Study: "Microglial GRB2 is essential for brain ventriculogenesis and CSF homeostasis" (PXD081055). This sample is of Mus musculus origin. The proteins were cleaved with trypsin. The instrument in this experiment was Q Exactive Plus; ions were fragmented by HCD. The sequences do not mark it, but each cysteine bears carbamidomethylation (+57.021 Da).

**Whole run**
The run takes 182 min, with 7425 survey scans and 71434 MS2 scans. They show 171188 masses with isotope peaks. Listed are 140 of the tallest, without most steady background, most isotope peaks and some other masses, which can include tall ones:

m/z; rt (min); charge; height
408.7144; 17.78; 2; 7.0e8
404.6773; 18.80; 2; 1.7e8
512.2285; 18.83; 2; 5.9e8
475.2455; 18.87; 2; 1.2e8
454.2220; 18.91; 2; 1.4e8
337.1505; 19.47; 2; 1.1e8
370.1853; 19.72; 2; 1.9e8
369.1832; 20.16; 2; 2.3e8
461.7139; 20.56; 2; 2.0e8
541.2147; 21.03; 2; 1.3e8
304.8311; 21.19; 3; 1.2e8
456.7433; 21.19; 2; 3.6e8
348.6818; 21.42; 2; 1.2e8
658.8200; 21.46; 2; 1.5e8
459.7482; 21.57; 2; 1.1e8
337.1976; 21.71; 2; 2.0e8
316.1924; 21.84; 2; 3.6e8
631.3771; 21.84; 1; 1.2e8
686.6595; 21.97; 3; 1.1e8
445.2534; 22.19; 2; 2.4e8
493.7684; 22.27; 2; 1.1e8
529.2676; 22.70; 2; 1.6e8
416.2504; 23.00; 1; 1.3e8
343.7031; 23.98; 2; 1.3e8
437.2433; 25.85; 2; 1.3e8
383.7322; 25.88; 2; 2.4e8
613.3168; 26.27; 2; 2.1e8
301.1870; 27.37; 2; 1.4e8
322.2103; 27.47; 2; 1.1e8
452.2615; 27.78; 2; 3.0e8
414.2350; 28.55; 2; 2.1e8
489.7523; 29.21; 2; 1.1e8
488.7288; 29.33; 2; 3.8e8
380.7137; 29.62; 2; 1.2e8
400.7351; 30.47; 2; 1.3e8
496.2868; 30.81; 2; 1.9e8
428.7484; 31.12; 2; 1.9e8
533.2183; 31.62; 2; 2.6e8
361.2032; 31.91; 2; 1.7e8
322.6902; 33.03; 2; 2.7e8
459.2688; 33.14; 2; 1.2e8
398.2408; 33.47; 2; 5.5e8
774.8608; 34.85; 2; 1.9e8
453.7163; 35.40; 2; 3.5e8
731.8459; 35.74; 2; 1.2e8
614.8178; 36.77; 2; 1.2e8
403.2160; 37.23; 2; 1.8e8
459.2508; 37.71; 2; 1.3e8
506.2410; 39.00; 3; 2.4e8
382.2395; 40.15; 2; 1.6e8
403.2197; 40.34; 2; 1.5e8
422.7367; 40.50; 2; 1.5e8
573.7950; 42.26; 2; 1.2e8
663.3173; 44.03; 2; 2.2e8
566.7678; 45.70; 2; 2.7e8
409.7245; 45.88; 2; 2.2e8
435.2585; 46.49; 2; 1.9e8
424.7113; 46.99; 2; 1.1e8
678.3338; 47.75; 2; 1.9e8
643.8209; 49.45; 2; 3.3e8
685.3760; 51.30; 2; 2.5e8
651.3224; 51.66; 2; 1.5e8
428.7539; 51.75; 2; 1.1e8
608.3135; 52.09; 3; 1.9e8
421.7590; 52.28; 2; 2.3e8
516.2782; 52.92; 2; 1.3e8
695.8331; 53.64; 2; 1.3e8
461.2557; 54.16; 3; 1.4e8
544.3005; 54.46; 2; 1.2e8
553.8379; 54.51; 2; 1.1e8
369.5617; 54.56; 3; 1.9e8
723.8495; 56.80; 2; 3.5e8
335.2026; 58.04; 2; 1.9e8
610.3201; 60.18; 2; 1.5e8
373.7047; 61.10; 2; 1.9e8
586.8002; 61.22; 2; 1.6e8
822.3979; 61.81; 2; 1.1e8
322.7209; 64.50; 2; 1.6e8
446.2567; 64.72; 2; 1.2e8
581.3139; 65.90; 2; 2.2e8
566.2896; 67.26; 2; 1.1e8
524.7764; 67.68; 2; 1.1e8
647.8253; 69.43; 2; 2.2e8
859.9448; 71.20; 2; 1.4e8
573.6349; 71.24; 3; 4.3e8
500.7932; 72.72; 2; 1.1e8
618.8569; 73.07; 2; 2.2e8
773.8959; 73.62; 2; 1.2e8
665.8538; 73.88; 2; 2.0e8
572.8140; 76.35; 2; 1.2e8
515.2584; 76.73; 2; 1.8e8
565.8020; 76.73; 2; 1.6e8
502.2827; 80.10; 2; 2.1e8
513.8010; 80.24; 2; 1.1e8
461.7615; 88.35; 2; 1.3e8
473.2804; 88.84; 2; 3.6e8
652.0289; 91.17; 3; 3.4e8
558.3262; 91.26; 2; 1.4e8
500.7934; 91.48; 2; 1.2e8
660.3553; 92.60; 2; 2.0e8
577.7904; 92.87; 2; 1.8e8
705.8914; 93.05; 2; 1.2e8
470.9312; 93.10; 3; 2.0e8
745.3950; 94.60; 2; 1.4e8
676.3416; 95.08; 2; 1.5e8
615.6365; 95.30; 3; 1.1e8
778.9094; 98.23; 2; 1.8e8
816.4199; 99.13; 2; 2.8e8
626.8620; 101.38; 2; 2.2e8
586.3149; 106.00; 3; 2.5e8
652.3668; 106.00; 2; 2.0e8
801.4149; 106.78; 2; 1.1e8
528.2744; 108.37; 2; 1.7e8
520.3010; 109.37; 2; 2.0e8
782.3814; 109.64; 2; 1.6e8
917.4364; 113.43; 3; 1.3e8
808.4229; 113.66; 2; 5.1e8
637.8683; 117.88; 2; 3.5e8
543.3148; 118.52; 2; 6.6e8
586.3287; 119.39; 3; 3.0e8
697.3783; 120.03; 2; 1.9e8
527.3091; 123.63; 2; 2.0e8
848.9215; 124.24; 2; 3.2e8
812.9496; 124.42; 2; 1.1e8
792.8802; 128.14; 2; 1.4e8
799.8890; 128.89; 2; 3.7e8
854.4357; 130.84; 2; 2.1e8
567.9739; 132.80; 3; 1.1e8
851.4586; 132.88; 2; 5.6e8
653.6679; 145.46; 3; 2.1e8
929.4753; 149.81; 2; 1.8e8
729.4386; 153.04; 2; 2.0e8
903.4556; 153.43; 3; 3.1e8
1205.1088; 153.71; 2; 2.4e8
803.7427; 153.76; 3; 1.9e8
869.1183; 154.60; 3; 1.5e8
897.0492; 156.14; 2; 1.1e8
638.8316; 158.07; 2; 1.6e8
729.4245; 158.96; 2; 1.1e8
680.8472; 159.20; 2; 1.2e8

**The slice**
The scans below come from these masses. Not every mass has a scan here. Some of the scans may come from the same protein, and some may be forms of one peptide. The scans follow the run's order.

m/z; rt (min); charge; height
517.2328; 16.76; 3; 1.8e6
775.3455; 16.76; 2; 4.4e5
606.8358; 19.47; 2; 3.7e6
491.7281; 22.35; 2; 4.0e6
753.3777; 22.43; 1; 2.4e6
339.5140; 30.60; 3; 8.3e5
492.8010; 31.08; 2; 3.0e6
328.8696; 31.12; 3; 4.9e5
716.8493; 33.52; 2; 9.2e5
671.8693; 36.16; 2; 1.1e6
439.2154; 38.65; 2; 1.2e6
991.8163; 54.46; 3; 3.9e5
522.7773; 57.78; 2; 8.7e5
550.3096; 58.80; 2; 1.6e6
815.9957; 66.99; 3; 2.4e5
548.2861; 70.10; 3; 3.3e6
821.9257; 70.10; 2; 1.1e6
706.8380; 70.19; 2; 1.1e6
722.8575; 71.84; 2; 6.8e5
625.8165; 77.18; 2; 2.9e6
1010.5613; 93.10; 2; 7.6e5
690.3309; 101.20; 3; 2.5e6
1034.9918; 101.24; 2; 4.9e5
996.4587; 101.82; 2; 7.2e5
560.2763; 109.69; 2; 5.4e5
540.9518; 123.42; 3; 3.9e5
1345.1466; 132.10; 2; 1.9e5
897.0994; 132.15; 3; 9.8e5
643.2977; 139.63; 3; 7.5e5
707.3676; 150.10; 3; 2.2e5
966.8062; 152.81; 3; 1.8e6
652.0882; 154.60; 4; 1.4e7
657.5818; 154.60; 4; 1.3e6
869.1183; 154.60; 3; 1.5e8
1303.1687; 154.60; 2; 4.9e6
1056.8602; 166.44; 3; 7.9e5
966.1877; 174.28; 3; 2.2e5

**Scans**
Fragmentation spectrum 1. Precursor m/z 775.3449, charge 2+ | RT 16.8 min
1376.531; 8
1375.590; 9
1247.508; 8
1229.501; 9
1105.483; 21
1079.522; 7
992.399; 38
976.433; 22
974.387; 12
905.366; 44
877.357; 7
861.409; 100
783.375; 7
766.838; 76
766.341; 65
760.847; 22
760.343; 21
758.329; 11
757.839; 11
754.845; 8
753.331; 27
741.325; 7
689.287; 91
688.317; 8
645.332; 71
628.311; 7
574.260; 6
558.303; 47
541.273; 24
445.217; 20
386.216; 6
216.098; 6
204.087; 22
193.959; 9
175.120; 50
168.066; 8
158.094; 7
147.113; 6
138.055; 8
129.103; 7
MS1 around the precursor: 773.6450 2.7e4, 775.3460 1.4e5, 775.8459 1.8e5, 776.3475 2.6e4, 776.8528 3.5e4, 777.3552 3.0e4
Annotation:
158.094,y1-NH3
175.120,y1
386.216,y3-H2O
445.217,b5
541.273,y5-NH3
558.303,y5
574.260,b6
628.311,y6-NH3
645.332,y6
688.317,y13++
689.287,b7
766.341,precursor-H2O++
766.838,precursor-NH3++
861.409,y8
905.366,b9
974.387,b10-H2O
976.433,y9
992.399,b10
1105.483,y10
1229.501,b13-H2O
1247.508,b13
1375.590,b14
Proposed sequence: SSGGREDSESPGTQR
Confidence in the match: very strong, 99%
Also possible: none found

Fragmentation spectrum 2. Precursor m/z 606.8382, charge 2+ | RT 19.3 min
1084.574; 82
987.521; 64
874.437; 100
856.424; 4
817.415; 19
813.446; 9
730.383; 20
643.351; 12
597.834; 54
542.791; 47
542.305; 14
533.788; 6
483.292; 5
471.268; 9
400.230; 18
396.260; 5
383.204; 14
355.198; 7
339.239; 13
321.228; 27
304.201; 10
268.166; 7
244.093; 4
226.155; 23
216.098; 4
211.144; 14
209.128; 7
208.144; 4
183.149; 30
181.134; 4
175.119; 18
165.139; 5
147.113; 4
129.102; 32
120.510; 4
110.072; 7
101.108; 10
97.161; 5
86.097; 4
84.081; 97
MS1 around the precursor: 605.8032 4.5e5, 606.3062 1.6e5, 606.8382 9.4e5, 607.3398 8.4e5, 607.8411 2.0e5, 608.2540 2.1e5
Annotation:
84.081,immonium K-NH3
86.097,immonium L/I
101.108,a1
175.119,y1
183.149,internal PL-CO
208.144,b2-H2O
209.128,b2-NH3
211.144,internal PL
226.155,b2
268.166,internal PLG
321.228,b3-H2O
339.239,b3
355.198,internal PLGS
383.204,y3-NH3
396.260,b4
400.230,y3
471.268,y4
483.292,b5
533.788,y11-H2O++
542.305,y5
542.791,y11++
597.834,precursor-H2O++
643.351,y6
730.383,y7
813.446,b9
817.415,y8
856.424,y9-H2O
874.437,y9
987.521,y10
1084.574,y11
Proposed sequence: KPLGSSTAAPQR
Confidence in the match: strong, 90%
Also possible: none found

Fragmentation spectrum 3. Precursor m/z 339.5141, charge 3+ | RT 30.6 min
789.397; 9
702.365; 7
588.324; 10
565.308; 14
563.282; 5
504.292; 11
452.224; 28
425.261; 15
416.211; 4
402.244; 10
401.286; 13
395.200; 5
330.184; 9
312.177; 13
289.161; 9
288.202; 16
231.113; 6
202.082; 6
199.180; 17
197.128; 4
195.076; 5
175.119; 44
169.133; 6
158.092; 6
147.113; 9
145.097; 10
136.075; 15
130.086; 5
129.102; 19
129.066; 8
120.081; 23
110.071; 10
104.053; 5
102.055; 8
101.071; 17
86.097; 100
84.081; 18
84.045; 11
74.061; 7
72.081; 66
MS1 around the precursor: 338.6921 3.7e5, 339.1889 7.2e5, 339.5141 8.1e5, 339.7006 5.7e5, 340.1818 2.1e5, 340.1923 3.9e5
Annotation:
72.081,immonium V
86.097,immonium L/I
101.071,internal GA-CO
110.071,immonium H
129.066,internal GA
129.102,a2
136.075,immonium Y
158.092,y1-NH3
175.119,y1
202.082,internal SN
312.177,y2
395.200,y6++
425.261,y3
588.324,y4
702.365,y5
789.397,y6
Proposed sequence: VGASNYLHR
Confidence in the match: very strong, 99%
Also possible: none found

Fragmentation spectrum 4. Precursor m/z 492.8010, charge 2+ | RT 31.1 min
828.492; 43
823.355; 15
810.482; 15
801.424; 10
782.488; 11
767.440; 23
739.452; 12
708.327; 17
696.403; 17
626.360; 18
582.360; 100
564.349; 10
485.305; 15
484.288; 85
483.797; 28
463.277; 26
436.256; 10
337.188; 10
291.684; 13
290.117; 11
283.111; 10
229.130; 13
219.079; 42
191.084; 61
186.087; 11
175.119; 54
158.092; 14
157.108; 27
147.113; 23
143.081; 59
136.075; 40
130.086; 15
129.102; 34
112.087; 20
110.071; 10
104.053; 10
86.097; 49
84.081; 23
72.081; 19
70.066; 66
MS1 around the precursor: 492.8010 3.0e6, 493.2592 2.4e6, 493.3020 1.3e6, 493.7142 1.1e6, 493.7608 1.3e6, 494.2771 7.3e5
Annotation:
70.066,immonium P
86.097,immonium L/I
112.087,immonium R-NH3
157.108,y1-H2O
158.092,y1-NH3
175.119,y1
229.130,y2-NH3
483.797,precursor-H2O++
484.288,precursor-NH3++
626.360,b6
739.452,b7
782.488,a8
810.482,b8
828.492,y8
Proposed sequence: RPSATLIAR
Confidence in the match: very strong, 99%
Also possible: none found
Probably mixed in: SMANPPAAVK/2 at m/z 493.26, with y1 147.113, b2 219.079, b3 290.117, y5 485.305, y6 582.360, y7 696.403, y8 767.440

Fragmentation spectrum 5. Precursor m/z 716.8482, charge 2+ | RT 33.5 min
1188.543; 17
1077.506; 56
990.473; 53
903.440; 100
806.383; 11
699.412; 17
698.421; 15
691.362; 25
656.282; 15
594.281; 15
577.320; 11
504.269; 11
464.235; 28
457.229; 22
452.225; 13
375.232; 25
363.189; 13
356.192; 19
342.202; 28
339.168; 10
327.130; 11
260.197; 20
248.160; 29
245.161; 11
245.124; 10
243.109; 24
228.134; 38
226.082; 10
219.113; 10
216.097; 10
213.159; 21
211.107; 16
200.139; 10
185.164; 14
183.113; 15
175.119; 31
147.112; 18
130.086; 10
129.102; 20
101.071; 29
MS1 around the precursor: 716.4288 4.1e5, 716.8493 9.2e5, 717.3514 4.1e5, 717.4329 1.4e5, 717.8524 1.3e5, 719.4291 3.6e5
Annotation:
101.071,immonium Q
129.102,y1-H2O
130.086,y1-NH3
147.112,y1
200.139,a2
211.107,b2-NH3
216.097,internal QS
228.134,b2
243.109,internal NQ
248.160,y2
327.130,internal PDN
339.168,b3-NH3
356.192,b3
363.189,y3
452.225,y8++
464.235,y4
577.320,y5
594.281,y11-H2O++
691.362,y6
806.383,y7
903.440,y8
990.473,y9
1077.506,y10
1188.543,y11-NH3
Proposed sequence: LNQSSPDNLTDTK
Confidence in the match: very strong, 99%
Also possible: none found

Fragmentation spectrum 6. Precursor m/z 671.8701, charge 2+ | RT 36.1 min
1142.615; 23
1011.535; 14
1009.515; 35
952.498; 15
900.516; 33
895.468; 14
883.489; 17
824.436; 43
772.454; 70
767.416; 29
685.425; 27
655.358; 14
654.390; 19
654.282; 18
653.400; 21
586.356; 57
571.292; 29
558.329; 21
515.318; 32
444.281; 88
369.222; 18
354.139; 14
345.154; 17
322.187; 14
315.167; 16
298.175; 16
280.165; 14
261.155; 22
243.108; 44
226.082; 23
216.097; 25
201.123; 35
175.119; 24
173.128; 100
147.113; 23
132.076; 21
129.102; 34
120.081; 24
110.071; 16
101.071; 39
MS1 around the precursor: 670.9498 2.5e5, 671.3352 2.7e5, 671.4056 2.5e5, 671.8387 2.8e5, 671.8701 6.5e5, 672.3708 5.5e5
Annotation:
101.071,immonium Q
129.102,y1-H2O
147.113,y1
173.128,a2
201.123,b2
216.097,internal QS
243.108,internal NQ
280.165,internal PTV-H2O
298.175,internal PTV
315.167,b3
444.281,y4
515.318,y5
586.356,y6
685.425,y7
772.454,y8
883.489,y9-NH3
900.516,y9
1142.615,y11
Proposed sequence: TVNQQSVAAPTVK
Confidence in the match: very strong, 99%
Also possible: none found
Probably mixed in: FGQGGAGPVGGQGPR/2 at m/z 671.34, with y1 175.119, y6 571.292, y8 767.416, y9 824.436, y10 895.468, y11 952.498, y12 1009.515

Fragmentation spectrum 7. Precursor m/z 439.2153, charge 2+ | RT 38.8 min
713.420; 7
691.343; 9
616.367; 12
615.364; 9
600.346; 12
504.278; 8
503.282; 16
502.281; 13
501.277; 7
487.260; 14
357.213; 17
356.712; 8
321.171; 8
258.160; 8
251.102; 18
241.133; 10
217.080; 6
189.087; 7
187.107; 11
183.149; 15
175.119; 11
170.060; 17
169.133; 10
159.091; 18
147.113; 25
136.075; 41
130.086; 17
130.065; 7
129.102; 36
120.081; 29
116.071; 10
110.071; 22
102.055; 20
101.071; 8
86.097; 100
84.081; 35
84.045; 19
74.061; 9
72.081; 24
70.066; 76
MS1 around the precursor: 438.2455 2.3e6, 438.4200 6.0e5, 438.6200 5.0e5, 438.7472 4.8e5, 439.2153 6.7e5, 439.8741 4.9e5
Annotation:
72.081,immonium V
84.045,immonium Q-NH3
84.081,immonium K-NH3
101.071,immonium Q
129.102,y1-H2O
130.086,y1-NH3
147.113,y1
159.091,immonium W
258.160,a2
691.343,y6
Proposed sequence: WVQDAMK
Confidence in the match: strong, 90%
Also possible: none found

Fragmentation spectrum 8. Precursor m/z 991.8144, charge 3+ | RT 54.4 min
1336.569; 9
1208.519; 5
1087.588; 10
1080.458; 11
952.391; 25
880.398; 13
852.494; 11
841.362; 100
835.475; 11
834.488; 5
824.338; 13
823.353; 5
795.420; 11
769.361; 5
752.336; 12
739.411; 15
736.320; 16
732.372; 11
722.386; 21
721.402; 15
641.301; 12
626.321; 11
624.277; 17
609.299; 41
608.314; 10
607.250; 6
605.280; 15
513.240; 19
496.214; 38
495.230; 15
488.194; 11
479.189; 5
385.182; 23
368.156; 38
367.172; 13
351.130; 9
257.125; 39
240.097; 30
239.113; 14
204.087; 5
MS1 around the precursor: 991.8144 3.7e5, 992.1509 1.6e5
Annotation:
239.113,b2-H2O
240.097,b2-NH3
257.125,b2
367.172,b3-H2O
368.156,b3-NH3
385.182,b3
488.194,y4
495.230,b4-H2O
496.214,b4-NH3
513.240,b4
605.280,internal PQQNH
608.314,b5-H2O
609.299,b5-NH3
626.321,b5
721.402,b6-H2O
722.386,b6-NH3
736.320,internal PQQNHM
739.411,b6
823.353,y7-H2O
824.338,y7-NH3
834.488,b7-H2O
835.475,b7-NH3
841.362,y7
852.494,b7
952.391,y8-NH3
1080.458,y9-NH3
1208.519,y10-NH3
1336.569,y11-NH3
Proposed sequence: QQQQLLIQQQQQQQQQQPQQNHMS
Confidence in the match: strong, 90%
Also possible: none found

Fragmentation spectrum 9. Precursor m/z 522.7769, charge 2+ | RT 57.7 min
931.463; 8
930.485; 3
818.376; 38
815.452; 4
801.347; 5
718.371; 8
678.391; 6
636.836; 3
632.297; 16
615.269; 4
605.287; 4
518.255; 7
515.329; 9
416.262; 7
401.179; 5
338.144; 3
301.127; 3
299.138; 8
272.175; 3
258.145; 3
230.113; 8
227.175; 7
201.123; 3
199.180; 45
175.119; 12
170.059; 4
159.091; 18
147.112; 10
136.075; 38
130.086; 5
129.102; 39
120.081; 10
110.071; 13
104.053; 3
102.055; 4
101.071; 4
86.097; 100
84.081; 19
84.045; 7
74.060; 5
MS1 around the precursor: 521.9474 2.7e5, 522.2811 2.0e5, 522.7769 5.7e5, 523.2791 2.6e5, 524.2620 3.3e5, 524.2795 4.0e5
Annotation:
84.045,immonium E-H2O
84.081,immonium K-NH3
86.097,immonium L/I
101.071,immonium Q
102.055,immonium E
129.102,y1-H2O
130.086,y1-NH3
147.112,y1
159.091,immonium W
199.180,a2
227.175,b2
258.145,y2-H2O
301.127,internal WN
401.179,y6-NH3++
518.255,y4
615.269,y5-NH3
632.297,y5
801.347,y6-NH3
818.376,y6
931.463,y7
Proposed sequence: LLWNNQEK
Confidence in the match: very strong, 99%
Also possible: none found

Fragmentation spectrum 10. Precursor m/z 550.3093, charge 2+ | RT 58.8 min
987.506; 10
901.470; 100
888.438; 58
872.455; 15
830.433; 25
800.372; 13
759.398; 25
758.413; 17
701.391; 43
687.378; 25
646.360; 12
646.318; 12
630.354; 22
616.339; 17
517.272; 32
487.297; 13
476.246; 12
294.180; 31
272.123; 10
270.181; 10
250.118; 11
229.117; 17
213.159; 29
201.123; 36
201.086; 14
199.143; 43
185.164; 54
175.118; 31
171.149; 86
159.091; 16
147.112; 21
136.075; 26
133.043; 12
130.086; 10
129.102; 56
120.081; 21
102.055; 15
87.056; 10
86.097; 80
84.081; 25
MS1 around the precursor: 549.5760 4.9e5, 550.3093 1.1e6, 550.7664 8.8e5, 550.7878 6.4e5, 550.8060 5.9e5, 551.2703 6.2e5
Annotation:
86.097,immonium L/I
87.056,immonium N
102.055,immonium E
171.149,a2
175.118,y1
199.143,b2
201.086,internal AE
270.181,b3
272.123,internal AEA
517.272,y4
630.354,y5
701.391,y6
830.433,y7
901.470,y8
Proposed sequence: VVAEALENVR
Confidence in the match: very strong, 99%
Also possible: none found

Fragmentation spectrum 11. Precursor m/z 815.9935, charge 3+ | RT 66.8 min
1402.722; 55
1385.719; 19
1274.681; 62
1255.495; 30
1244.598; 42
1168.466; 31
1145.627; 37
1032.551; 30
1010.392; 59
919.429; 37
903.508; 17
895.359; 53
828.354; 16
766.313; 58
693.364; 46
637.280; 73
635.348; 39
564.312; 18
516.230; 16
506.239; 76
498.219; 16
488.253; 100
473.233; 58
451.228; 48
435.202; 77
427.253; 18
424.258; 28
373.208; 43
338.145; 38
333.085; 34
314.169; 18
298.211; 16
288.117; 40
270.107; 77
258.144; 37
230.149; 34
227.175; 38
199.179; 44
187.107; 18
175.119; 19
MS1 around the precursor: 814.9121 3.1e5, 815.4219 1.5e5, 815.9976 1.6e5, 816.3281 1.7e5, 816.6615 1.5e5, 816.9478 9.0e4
Annotation:
258.144,y2-NH3
270.107,b3-H2O
288.117,b3
333.085,internal DCG
435.202,y3
498.219,b5-H2O
506.239,y4
516.230,b5
637.280,y5
828.354,b8-H2O
895.359,y7
1010.392,y8
1168.466,y10
1255.495,y11
Proposed sequence: GTELDCGIETDSGTDEEMACQK
Confidence in the match: strong, 90%
Also possible: none found

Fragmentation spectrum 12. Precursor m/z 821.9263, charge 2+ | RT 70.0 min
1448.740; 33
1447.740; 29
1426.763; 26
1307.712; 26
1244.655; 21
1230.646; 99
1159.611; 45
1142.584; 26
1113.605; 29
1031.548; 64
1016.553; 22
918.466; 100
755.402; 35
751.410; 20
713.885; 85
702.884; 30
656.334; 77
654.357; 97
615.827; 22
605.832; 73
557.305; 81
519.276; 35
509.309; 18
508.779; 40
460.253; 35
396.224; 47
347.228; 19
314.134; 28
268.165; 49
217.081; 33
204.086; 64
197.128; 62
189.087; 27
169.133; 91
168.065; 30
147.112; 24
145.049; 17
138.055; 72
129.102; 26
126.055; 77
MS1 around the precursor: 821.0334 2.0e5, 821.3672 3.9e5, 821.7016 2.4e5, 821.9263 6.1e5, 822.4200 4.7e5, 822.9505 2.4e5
Annotation:
129.102,y1-H2O
147.112,y1
169.133,internal PV-CO
189.087,a2
197.128,internal PV
217.081,b2
268.165,internal PVA
314.134,b3
347.228,y3
396.224,internal PVAQ
509.309,internal PVAQI
519.276,y5
615.827,y11++
656.334,y6
713.885,y13++
755.402,y7
918.466,y8
1031.548,y9
1142.584,y10-NH3
1159.611,y10
1230.646,y11
1426.763,y13
Proposed sequence: SEPVAQIYVHGDSLK
Confidence in the match: very strong, 99%
Also possible: none found

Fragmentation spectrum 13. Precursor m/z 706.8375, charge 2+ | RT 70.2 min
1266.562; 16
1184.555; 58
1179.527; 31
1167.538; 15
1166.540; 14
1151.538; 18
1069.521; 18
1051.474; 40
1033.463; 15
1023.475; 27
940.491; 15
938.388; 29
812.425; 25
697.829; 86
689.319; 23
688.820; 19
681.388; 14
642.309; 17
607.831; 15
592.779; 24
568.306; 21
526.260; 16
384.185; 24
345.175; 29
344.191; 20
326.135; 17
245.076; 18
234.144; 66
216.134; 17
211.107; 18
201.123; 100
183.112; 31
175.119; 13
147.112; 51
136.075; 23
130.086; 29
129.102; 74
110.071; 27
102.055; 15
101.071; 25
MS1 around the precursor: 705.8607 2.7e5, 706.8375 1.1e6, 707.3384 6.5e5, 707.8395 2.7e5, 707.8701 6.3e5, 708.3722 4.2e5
Annotation: no assignments
Proposed sequence: no confident match

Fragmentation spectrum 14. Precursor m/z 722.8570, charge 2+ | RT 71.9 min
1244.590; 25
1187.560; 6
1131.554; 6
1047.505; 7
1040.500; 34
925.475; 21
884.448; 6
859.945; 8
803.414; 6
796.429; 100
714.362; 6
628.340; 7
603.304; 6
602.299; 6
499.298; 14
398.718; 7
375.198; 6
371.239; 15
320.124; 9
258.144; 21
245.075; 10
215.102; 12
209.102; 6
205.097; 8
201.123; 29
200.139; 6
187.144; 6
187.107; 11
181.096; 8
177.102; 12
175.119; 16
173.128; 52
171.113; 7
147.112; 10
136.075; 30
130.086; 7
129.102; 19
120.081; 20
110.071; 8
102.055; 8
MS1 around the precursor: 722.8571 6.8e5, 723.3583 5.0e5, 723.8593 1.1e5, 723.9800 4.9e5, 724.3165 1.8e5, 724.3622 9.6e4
Annotation:
102.055,immonium E
120.081,immonium F
171.113,internal LG
173.128,a2
175.119,y1
177.102,internal GF-CO
201.123,b2
205.097,internal GF
245.075,internal DE
258.144,b3
320.124,internal GFD
371.239,y3
398.718,y7++
499.298,y4
628.340,y5
796.429,y7
925.475,y8
1040.500,y9
1187.560,y10
1244.590,y11
Proposed sequence: SLGFDEPAEQPVR
Confidence in the match: very strong, 99%
Also possible: none found

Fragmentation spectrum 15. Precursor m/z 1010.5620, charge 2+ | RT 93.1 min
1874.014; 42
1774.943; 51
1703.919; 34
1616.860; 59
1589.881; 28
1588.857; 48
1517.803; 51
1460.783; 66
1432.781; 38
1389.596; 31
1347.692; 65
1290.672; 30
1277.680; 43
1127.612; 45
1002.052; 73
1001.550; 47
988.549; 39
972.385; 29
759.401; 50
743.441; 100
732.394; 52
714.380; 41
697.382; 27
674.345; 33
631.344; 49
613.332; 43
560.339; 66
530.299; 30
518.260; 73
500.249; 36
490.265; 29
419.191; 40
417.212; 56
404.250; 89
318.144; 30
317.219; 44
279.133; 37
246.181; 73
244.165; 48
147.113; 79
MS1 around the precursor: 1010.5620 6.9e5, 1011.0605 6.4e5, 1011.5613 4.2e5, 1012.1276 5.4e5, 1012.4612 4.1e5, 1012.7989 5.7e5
Annotation:
147.113,y1
246.181,y2
317.219,y3
404.250,y4
560.339,y6
674.345,b13++
743.441,b7
759.401,b15++
1001.550,precursor-H2O++
1002.052,precursor-NH3++
1127.612,b11
1277.680,y13
1290.672,b12
1347.692,b13
1432.781,a14
1460.783,b14
1517.803,b15
1616.860,b16
1703.919,b17
1774.943,b18
1874.014,b19
Proposed sequence: TTLTGLRPGTEYGIGVSAVK
Confidence in the match: very strong, 99%
Also possible: none found

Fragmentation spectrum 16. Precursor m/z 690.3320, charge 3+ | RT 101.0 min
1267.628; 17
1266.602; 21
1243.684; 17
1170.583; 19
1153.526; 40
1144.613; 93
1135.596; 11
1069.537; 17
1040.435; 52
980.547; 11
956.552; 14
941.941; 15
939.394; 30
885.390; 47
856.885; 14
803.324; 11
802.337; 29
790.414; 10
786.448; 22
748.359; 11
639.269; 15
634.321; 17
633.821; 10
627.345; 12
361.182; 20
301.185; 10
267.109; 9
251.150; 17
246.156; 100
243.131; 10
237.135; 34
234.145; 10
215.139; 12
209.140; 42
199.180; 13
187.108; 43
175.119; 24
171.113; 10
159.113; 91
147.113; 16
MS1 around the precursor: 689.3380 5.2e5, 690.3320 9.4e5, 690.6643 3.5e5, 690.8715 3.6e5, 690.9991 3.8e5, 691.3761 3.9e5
Annotation:
159.113,a2
171.113,internal IG
175.119,y1
187.108,b2
215.139,internal LT
246.156,y2
361.182,y3
634.321,b12++
639.269,y5
748.359,y12++
802.337,y6
856.885,y14++
885.390,y15++
939.394,y7
941.941,y16++
1040.435,y8
1153.526,y9
1266.602,y10
1267.628,b12
Proposed sequence: SVIGGCTQLLTHYYDDAR
Confidence in the match: very strong, 99%
Also possible: none found
Probably mixed in: HVGMAVAGLLADAR/2 at m/z 690.88, with b2 237.135, y8 786.448, y10 956.552, b12 1135.596, y12 1144.613, y13 1243.684

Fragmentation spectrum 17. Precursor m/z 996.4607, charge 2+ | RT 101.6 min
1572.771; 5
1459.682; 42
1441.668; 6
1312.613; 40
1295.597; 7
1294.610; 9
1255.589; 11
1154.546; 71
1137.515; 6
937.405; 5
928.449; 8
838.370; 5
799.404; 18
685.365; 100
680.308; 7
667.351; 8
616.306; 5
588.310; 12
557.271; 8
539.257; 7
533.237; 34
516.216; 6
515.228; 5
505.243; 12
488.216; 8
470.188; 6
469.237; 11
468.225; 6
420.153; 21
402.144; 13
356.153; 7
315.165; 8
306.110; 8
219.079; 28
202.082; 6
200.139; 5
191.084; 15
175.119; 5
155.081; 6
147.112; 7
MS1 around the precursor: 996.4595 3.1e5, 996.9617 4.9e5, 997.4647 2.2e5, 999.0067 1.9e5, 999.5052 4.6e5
Annotation:
147.112,y1
155.081,b2-CH4SO
191.084,a2
200.139,y2-H2O
202.082,internal SN
219.079,b2
306.110,b3
315.165,internal SNI
356.153,b4-CH4SO
402.144,b4-H2O
420.153,b4
468.225,internal PPSW
469.237,b5-CH4SO
470.188,internal PEEN
505.243,a5
515.228,b5-H2O
516.216,b5-NH3
533.237,b5
539.257,internal PPSWA
588.310,y5
616.306,b6-CH4SO
667.351,y6-H2O
680.308,b6
685.365,y6
799.404,y7
838.370,b8
928.449,y8
1137.515,y10-NH3
1154.546,y10
1255.589,y11
1294.610,y12-H2O
1295.597,y12-NH3
1312.613,y12
1441.668,y13-H2O
1459.682,y13
1572.771,y14
Proposed sequence: M(+15.99)ASNIFGTPEENPPSWAK
Confidence in the match: very strong, 99%
Also possible: none found

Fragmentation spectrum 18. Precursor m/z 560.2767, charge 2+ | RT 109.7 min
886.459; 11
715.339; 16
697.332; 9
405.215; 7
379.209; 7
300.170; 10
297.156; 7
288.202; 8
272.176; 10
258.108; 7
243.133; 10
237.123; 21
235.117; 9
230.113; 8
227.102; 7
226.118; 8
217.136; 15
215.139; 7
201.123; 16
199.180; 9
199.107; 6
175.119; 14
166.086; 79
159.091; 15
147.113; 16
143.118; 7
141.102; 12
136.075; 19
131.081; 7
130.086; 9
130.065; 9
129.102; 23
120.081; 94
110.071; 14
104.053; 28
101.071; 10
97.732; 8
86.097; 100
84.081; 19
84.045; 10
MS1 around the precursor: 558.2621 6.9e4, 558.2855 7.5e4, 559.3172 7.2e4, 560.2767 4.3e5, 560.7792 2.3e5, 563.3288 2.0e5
Annotation:
84.045,immonium E-H2O
86.097,immonium L/I
101.071,immonium Q
120.081,immonium F
159.091,immonium W
166.086,y1
226.118,internal GPA
230.113,internal TQ
237.123,y2
258.108,internal QE
272.176,a2
297.156,internal GPAA
300.170,b2
405.215,y4
697.332,b6-H2O
715.339,b6
Proposed sequence: LWTQEGPAAF
Confidence in the match: moderate, 70%
Also possible: none found

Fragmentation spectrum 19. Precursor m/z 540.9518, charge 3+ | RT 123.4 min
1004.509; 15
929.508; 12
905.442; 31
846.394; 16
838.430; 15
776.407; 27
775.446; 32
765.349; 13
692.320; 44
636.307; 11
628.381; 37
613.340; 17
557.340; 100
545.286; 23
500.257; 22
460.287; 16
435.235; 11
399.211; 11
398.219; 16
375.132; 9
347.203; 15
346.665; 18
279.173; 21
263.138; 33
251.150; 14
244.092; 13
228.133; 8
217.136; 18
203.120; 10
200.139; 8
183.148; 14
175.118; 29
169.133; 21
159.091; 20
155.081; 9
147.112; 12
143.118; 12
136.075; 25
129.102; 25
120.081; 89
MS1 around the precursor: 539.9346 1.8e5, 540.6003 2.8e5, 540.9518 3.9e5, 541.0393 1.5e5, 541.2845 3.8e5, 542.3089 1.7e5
Annotation:
120.081,immonium F
155.081,internal PG
175.118,y1
251.150,b2
279.173,y5++
346.665,b5++
347.203,y3
398.219,b3
460.287,y4
545.286,b4
557.340,y5
628.381,y6
692.320,b5
775.446,y7
846.394,b7
Proposed sequence: LHFFM(+15.99)PGFAPLTAR
Confidence in the match: very strong, 99%
Also possible: none found
Probably mixed in: AGLNEMVEYITHSR/3 at m/z 540.60, with y3 399.211, y4 500.257, y5 613.340, y6 776.407, y7 905.442, y8 1004.509

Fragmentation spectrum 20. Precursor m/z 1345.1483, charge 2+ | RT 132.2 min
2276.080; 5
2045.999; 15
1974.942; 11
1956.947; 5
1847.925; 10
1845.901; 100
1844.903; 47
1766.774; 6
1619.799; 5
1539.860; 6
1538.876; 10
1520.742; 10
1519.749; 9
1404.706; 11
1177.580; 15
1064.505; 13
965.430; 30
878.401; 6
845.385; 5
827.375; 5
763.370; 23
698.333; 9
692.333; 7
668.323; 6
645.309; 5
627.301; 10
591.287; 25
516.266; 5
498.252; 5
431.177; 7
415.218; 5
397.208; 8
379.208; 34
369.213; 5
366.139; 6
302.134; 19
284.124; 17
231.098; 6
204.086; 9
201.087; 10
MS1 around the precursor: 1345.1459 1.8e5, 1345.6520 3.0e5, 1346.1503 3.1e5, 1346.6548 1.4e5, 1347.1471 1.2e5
Annotation:
201.087,b2
231.098,internal ET
284.124,b3-H2O
302.134,b3
379.208,y3
397.208,b4-H2O
415.218,b4
431.177,internal TEAE
498.252,b5-H2O
516.266,b5
591.287,y5
627.301,b6-H2O
645.309,b6
668.323,internal PEVDNL
692.333,y6
698.333,b7-H2O
763.370,y7
827.375,b8-H2O
845.385,b8
878.401,y8
965.430,y9
1064.505,y10
1177.580,y11
1404.706,y13
1519.749,y14
1520.742,y14 isotope
1844.903,y17
1845.901,y17 isotope
Proposed sequence: AETITEAEPEVDNLLVSDATPDGFR
Confidence in the match: very strong, 99%
Also possible: none found

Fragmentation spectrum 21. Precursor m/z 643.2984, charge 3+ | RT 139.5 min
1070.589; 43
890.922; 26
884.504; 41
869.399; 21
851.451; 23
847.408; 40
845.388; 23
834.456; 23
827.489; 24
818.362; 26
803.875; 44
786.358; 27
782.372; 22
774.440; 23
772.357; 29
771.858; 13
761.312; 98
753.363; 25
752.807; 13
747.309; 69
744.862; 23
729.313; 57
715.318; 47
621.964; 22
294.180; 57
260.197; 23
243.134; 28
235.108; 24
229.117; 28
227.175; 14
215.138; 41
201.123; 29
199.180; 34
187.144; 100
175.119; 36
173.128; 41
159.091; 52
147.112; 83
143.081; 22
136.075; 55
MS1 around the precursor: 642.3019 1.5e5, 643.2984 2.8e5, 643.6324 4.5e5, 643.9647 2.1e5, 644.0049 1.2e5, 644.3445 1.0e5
Annotation:
147.112,y1
294.180,y2
621.964,precursor-CH4SO+++
753.363,y13++
847.408,y15++
869.399,y7-NH3
890.922,y16++
Proposed sequence: M(+15.99)SSTFIGNSTAIQELFK + a calcium ion in place of two protons (+37.947 Da) (site open)
Confidence in the match: very weak, 35%
Also possible: none found

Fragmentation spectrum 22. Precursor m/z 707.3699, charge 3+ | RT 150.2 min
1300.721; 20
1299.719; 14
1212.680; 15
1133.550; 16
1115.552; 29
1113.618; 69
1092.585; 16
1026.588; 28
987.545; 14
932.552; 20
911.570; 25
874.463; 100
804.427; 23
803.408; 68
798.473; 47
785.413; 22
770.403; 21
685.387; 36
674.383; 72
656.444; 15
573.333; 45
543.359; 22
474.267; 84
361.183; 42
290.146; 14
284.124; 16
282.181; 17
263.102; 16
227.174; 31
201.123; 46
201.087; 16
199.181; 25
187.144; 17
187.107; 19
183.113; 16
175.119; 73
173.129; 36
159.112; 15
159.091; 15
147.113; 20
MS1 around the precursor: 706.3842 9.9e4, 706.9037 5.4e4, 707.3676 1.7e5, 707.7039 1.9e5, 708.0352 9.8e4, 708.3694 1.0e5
Annotation:
173.129,internal TV-CO
175.119,y1
183.113,internal TV-H2O
199.181,a2
201.087,internal AE
201.123,internal TV
227.174,b2
263.102,internal FD
290.146,y2
361.183,y3
474.267,y4
573.333,y5
674.383,y6
770.403,b7
785.413,y7-H2O
874.463,y8
987.545,y9
1133.550,b10
Proposed sequence: ILQQGTEFDTLAETVLADR
Confidence in the match: very strong, 99%
Also possible: none found

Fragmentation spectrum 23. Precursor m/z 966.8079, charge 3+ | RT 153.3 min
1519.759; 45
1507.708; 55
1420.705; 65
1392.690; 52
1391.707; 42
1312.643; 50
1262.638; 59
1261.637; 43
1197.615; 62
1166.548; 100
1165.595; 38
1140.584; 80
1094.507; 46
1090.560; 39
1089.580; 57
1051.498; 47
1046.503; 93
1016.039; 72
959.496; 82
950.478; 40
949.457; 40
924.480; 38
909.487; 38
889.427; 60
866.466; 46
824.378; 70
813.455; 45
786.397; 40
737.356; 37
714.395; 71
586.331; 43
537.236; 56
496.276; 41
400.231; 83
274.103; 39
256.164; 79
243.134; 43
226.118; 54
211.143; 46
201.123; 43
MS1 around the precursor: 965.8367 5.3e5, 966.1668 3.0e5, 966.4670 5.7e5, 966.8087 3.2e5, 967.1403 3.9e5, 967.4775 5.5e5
Annotation:
537.236,y4
737.356,y6
824.378,y7
950.478,y18-H2O++
959.496,y18++
1051.498,y9
1094.507,b10
1166.548,y10
1391.707,b13
1507.708,y14
Proposed sequence: VVSTFSDMNIILAGGQVDNLSSLTCEK
Confidence in the match: strong, 90%
Also possible: none found

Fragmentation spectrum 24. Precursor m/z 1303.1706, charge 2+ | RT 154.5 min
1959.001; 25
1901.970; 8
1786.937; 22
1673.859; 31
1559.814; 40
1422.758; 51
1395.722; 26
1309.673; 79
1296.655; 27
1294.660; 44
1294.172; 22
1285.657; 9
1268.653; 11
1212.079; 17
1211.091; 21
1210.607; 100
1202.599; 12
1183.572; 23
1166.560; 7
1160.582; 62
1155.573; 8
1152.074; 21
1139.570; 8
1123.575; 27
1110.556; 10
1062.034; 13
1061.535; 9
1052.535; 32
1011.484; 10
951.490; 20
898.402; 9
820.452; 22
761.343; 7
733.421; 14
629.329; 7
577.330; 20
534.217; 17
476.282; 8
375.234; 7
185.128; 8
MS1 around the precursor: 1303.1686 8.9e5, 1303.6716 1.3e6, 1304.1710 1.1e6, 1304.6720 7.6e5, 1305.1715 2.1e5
Annotation:
185.128,b2
375.234,y3
476.282,y4
534.217,internal PTYGD
577.330,y5
629.329,b6-H2O
733.421,y7
820.452,y8
951.490,y9
1052.535,y10
1061.535,y20++
1062.034,y20++ isotope
1123.575,y11
1152.074,y22-NH3++
1155.573,a11
1160.582,y22++
1183.572,b11
1202.599,y23-NH3++
1210.607,y12
1268.653,a12
1294.660,precursor-NH3++
1296.655,b12
1309.673,y13
1395.722,b13
1422.758,y14
1559.814,y15
1673.859,y16
1786.937,y17
1901.970,y18
1959.001,y19
Proposed sequence: LATPTYGDLNHLVSATMSGVTTSLR
Confidence in the match: very strong, 99%
Also possible: none found

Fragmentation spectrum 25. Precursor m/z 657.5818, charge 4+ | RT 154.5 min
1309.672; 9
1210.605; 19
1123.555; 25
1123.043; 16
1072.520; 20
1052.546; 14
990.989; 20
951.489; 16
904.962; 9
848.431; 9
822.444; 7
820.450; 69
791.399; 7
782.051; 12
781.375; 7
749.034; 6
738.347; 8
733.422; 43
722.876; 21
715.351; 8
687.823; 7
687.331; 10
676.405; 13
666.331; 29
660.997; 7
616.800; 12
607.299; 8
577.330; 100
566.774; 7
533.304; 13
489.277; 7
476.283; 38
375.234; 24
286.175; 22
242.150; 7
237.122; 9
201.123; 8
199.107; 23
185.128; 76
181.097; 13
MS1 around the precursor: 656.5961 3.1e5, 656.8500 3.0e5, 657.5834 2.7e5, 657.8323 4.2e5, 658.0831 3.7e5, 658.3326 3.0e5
Annotation: no assignments
Proposed sequence: no reliable match

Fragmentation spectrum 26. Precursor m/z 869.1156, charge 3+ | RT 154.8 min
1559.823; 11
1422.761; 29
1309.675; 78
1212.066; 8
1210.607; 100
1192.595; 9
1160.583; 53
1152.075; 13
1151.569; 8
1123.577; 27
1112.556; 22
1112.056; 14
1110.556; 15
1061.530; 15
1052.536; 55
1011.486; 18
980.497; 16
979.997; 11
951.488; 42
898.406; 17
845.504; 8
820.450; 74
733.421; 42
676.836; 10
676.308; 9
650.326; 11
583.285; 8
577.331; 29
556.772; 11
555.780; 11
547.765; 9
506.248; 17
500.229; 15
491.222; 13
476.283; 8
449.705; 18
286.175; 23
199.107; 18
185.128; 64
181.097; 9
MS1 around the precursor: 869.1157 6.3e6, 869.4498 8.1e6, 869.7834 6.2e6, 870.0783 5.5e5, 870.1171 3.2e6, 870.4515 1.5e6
Same neutral mass as scan 24, in a different charge state and at about the same time. Shared peaks include scan 24's y10, y11, y12, y13, y14, y15, y20++ and y22++.
Annotation:
181.097,internal TP-H2O
185.128,b2
199.107,internal TP
286.175,b3
476.283,y4
577.331,y5
583.285,b11-H2O++
733.421,y7
820.450,y8
951.488,y9
979.997,y19++
980.497,y19++ isotope
1052.536,y10
1061.530,y20++
1112.056,y21++
1112.556,y21++ isotope
1123.577,y11
1151.569,y22-H2O++
1152.075,y22-NH3++
1160.583,y22++
1192.595,y12-H2O
1210.607,y12
1309.675,y13
1422.761,y14
1559.823,y15
Proposed sequence: LATPTYGDLNHLVSATMSGVTTSLR
Confidence in the match: very strong, 99%
Also possible: none found

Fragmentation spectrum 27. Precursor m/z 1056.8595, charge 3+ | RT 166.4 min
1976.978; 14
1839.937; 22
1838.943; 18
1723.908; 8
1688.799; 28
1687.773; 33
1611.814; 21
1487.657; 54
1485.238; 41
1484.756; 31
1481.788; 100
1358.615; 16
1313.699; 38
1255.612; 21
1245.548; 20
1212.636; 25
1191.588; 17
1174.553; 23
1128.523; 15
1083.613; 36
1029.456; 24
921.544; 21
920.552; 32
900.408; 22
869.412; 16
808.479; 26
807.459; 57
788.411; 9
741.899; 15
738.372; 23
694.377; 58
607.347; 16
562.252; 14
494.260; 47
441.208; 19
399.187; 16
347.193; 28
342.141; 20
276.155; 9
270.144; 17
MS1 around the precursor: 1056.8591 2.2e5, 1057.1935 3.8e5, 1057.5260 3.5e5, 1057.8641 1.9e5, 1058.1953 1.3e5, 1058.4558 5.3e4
Annotation:
270.144,b3-H2O
276.155,y2
347.193,y3
399.187,internal EPAT
441.208,b5-H2O
494.260,y4
562.252,internal PATEY
607.347,y5
694.377,y6
807.459,y7
920.552,y8
1083.613,y9
1212.636,y10
1255.612,y21++
1313.699,y11
1481.788,y13
1484.756,y26++
1687.773,b15
1723.908,y15
1838.943,y16
1839.937,y16 isotope
Proposed sequence: TVSGNTVEYELHDLEPATEYILSIFAEK
Confidence in the match: very strong, 99%
Also possible: none found

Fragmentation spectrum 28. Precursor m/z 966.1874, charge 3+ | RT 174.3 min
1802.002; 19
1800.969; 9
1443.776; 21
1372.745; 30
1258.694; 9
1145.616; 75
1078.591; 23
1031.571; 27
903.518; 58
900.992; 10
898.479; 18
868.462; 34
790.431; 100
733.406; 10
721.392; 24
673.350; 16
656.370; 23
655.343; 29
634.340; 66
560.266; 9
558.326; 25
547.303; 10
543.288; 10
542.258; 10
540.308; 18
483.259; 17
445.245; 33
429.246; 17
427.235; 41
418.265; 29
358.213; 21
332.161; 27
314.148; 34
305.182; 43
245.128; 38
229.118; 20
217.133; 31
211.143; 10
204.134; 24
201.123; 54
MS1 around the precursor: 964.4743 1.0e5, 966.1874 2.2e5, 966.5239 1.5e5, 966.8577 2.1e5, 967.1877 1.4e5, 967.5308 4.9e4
Annotation:
201.123,a2
204.134,y2
211.143,internal IP
217.133,internal PF-CO
229.118,b2
245.128,internal PF
305.182,y3
314.148,internal PFS-H2O
332.161,internal PFS
358.213,internal IPF
418.265,y4
429.246,internal PLFA
445.245,internal IPFS
542.258,b5-H2O
543.288,internal PLFAN
547.303,y5
558.326,internal PFSII
560.266,b5
634.340,y6
655.343,b6-H2O
673.350,b6
721.392,internal PFSIIY
733.406,y7
790.431,y8
900.992,y17++
903.518,y9
1031.571,y10
1145.616,y11
1258.694,y12
1372.745,y13
1443.776,y14
1800.969,y17
Proposed sequence: DIPFSIIYFPLFANLNQLGVSELTGK
Confidence in the match: very strong, 99%
Also possible: none found

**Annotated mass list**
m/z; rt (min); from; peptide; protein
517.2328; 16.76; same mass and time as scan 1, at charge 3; SSGGREDSESPGTQR; Jpt1
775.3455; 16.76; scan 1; SSGGREDSESPGTQR; Jpt1
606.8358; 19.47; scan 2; KPLGSSTAAPQR; -
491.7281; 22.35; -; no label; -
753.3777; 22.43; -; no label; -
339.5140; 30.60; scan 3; VGASNYLHR; Fbxo22
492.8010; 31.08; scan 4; RPSATLIAR; Slc25a18
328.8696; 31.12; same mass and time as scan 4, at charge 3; RPSATLIAR; Slc25a18
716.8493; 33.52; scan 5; LNQSSPDNLTDTK; Camsap2
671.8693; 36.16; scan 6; TVNQQSVAAPTVK; Prrc2c
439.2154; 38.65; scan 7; WVQDAMK; Cx3cl1
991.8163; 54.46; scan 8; QQQQLLIQQQQQQQQQQPQQNHMS; Lin7a
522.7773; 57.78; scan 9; LLWNNQEK; Nf1
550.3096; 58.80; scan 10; VVAEALENVR; Fbxo22
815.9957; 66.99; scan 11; GTELDCGIETDSGTDEEMACQK; Casp3
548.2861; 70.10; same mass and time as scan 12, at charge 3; SEPVAQIYVHGDSLK; Acsl6
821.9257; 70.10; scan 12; SEPVAQIYVHGDSLK; Acsl6
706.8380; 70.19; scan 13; no label; -
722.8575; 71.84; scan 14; SLGFDEPAEQPVR; Jpt1
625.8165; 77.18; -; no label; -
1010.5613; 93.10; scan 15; TTLTGLRPGTEYGIGVSAVK; Tnc
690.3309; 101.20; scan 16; SVIGGCTQLLTHYYDDAR; Acsl6
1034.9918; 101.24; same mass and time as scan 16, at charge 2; SVIGGCTQLLTHYYDDAR; Acsl6
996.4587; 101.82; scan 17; M(+15.99)ASNIFGTPEENPPSWAK; Jpt1
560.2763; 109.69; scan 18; LWTQEGPAAF (uncertain); Slc25a18, if the peptide is right
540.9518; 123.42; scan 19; LHFFM(+15.99)PGFAPLTAR; Tubb3 (or a close relative)
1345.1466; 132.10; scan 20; AETITEAEPEVDNLLVSDATPDGFR; Tnc
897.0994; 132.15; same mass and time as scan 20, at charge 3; AETITEAEPEVDNLLVSDATPDGFR; Tnc
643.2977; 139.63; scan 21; M(+15.99)SSTFIGNSTAIQELFK with a calcium ion in place of two protons (+37.947 Da) (unlocalised) (only a guess); Tubb3, if the peptide is right
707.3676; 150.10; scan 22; ILQQGTEFDTLAETVLADR; Nf1
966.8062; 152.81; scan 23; VVSTFSDMNIILAGGQVDNLSSLTCEK; Fbxo22
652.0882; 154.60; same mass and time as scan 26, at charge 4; LATPTYGDLNHLVSATMSGVTTSLR; Tubb3
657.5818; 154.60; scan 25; no label; -
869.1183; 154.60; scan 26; LATPTYGDLNHLVSATMSGVTTSLR; Tubb3
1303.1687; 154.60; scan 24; LATPTYGDLNHLVSATMSGVTTSLR; Tubb3
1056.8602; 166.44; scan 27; TVSGNTVEYELHDLEPATEYILSIFAEK; Tnc
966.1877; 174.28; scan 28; DIPFSIIYFPLFANLNQLGVSELTGK; Slc25a18

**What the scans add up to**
- Scans 1, 14 and 17: 3 peptides of Jupiter microtubule associated homolog 1 (Jpt1, P97825). These scans cover residues 31-43, 47-64 and 70-84 of its 154 residues.
- Scans 3, 10 and 23: 3 peptides of F-box only protein 22 (Fbxo22, Q78JE5). These scans cover residues 86-95 and 229-264 of its 402 residues.
- Scans 4 and 28: 2 peptides of Mitochondrial glutamate carrier 2 (Slc25a18, Q9DB41). These scans cover residues 168-176 and 198-223 of its 320 residues. Scan 18 may belong here too.
- Scans 9 and 22: 2 peptides of Neurofibromin (Nf1, Q04690). These scans cover residues 1188-1206 and 1512-1519 of its 2841 residues.
- Scans 12 and 16: 2 peptides of Long-chain-fatty-acid--CoA ligase 6 (Acsl6, Q91WC3). These scans cover residues 73-90 and 580-594 of its 697 residues.
- Scans 15, 20 and 27: 3 peptides of Tenascin (Tnc, Q80YX1). These scans cover residues 950-969, 1522-1546 and 1753-1780 of its 2110 residues.
- Scans 19, 24 and 26: 2 peptides of Tubulin beta-3 chain (Tubb3, Q9ERD7). These scans cover residues 217-241 and 263-276 of its 450 residues. 1 of the peptides could also come from a close relative. Scan 21 may belong here too.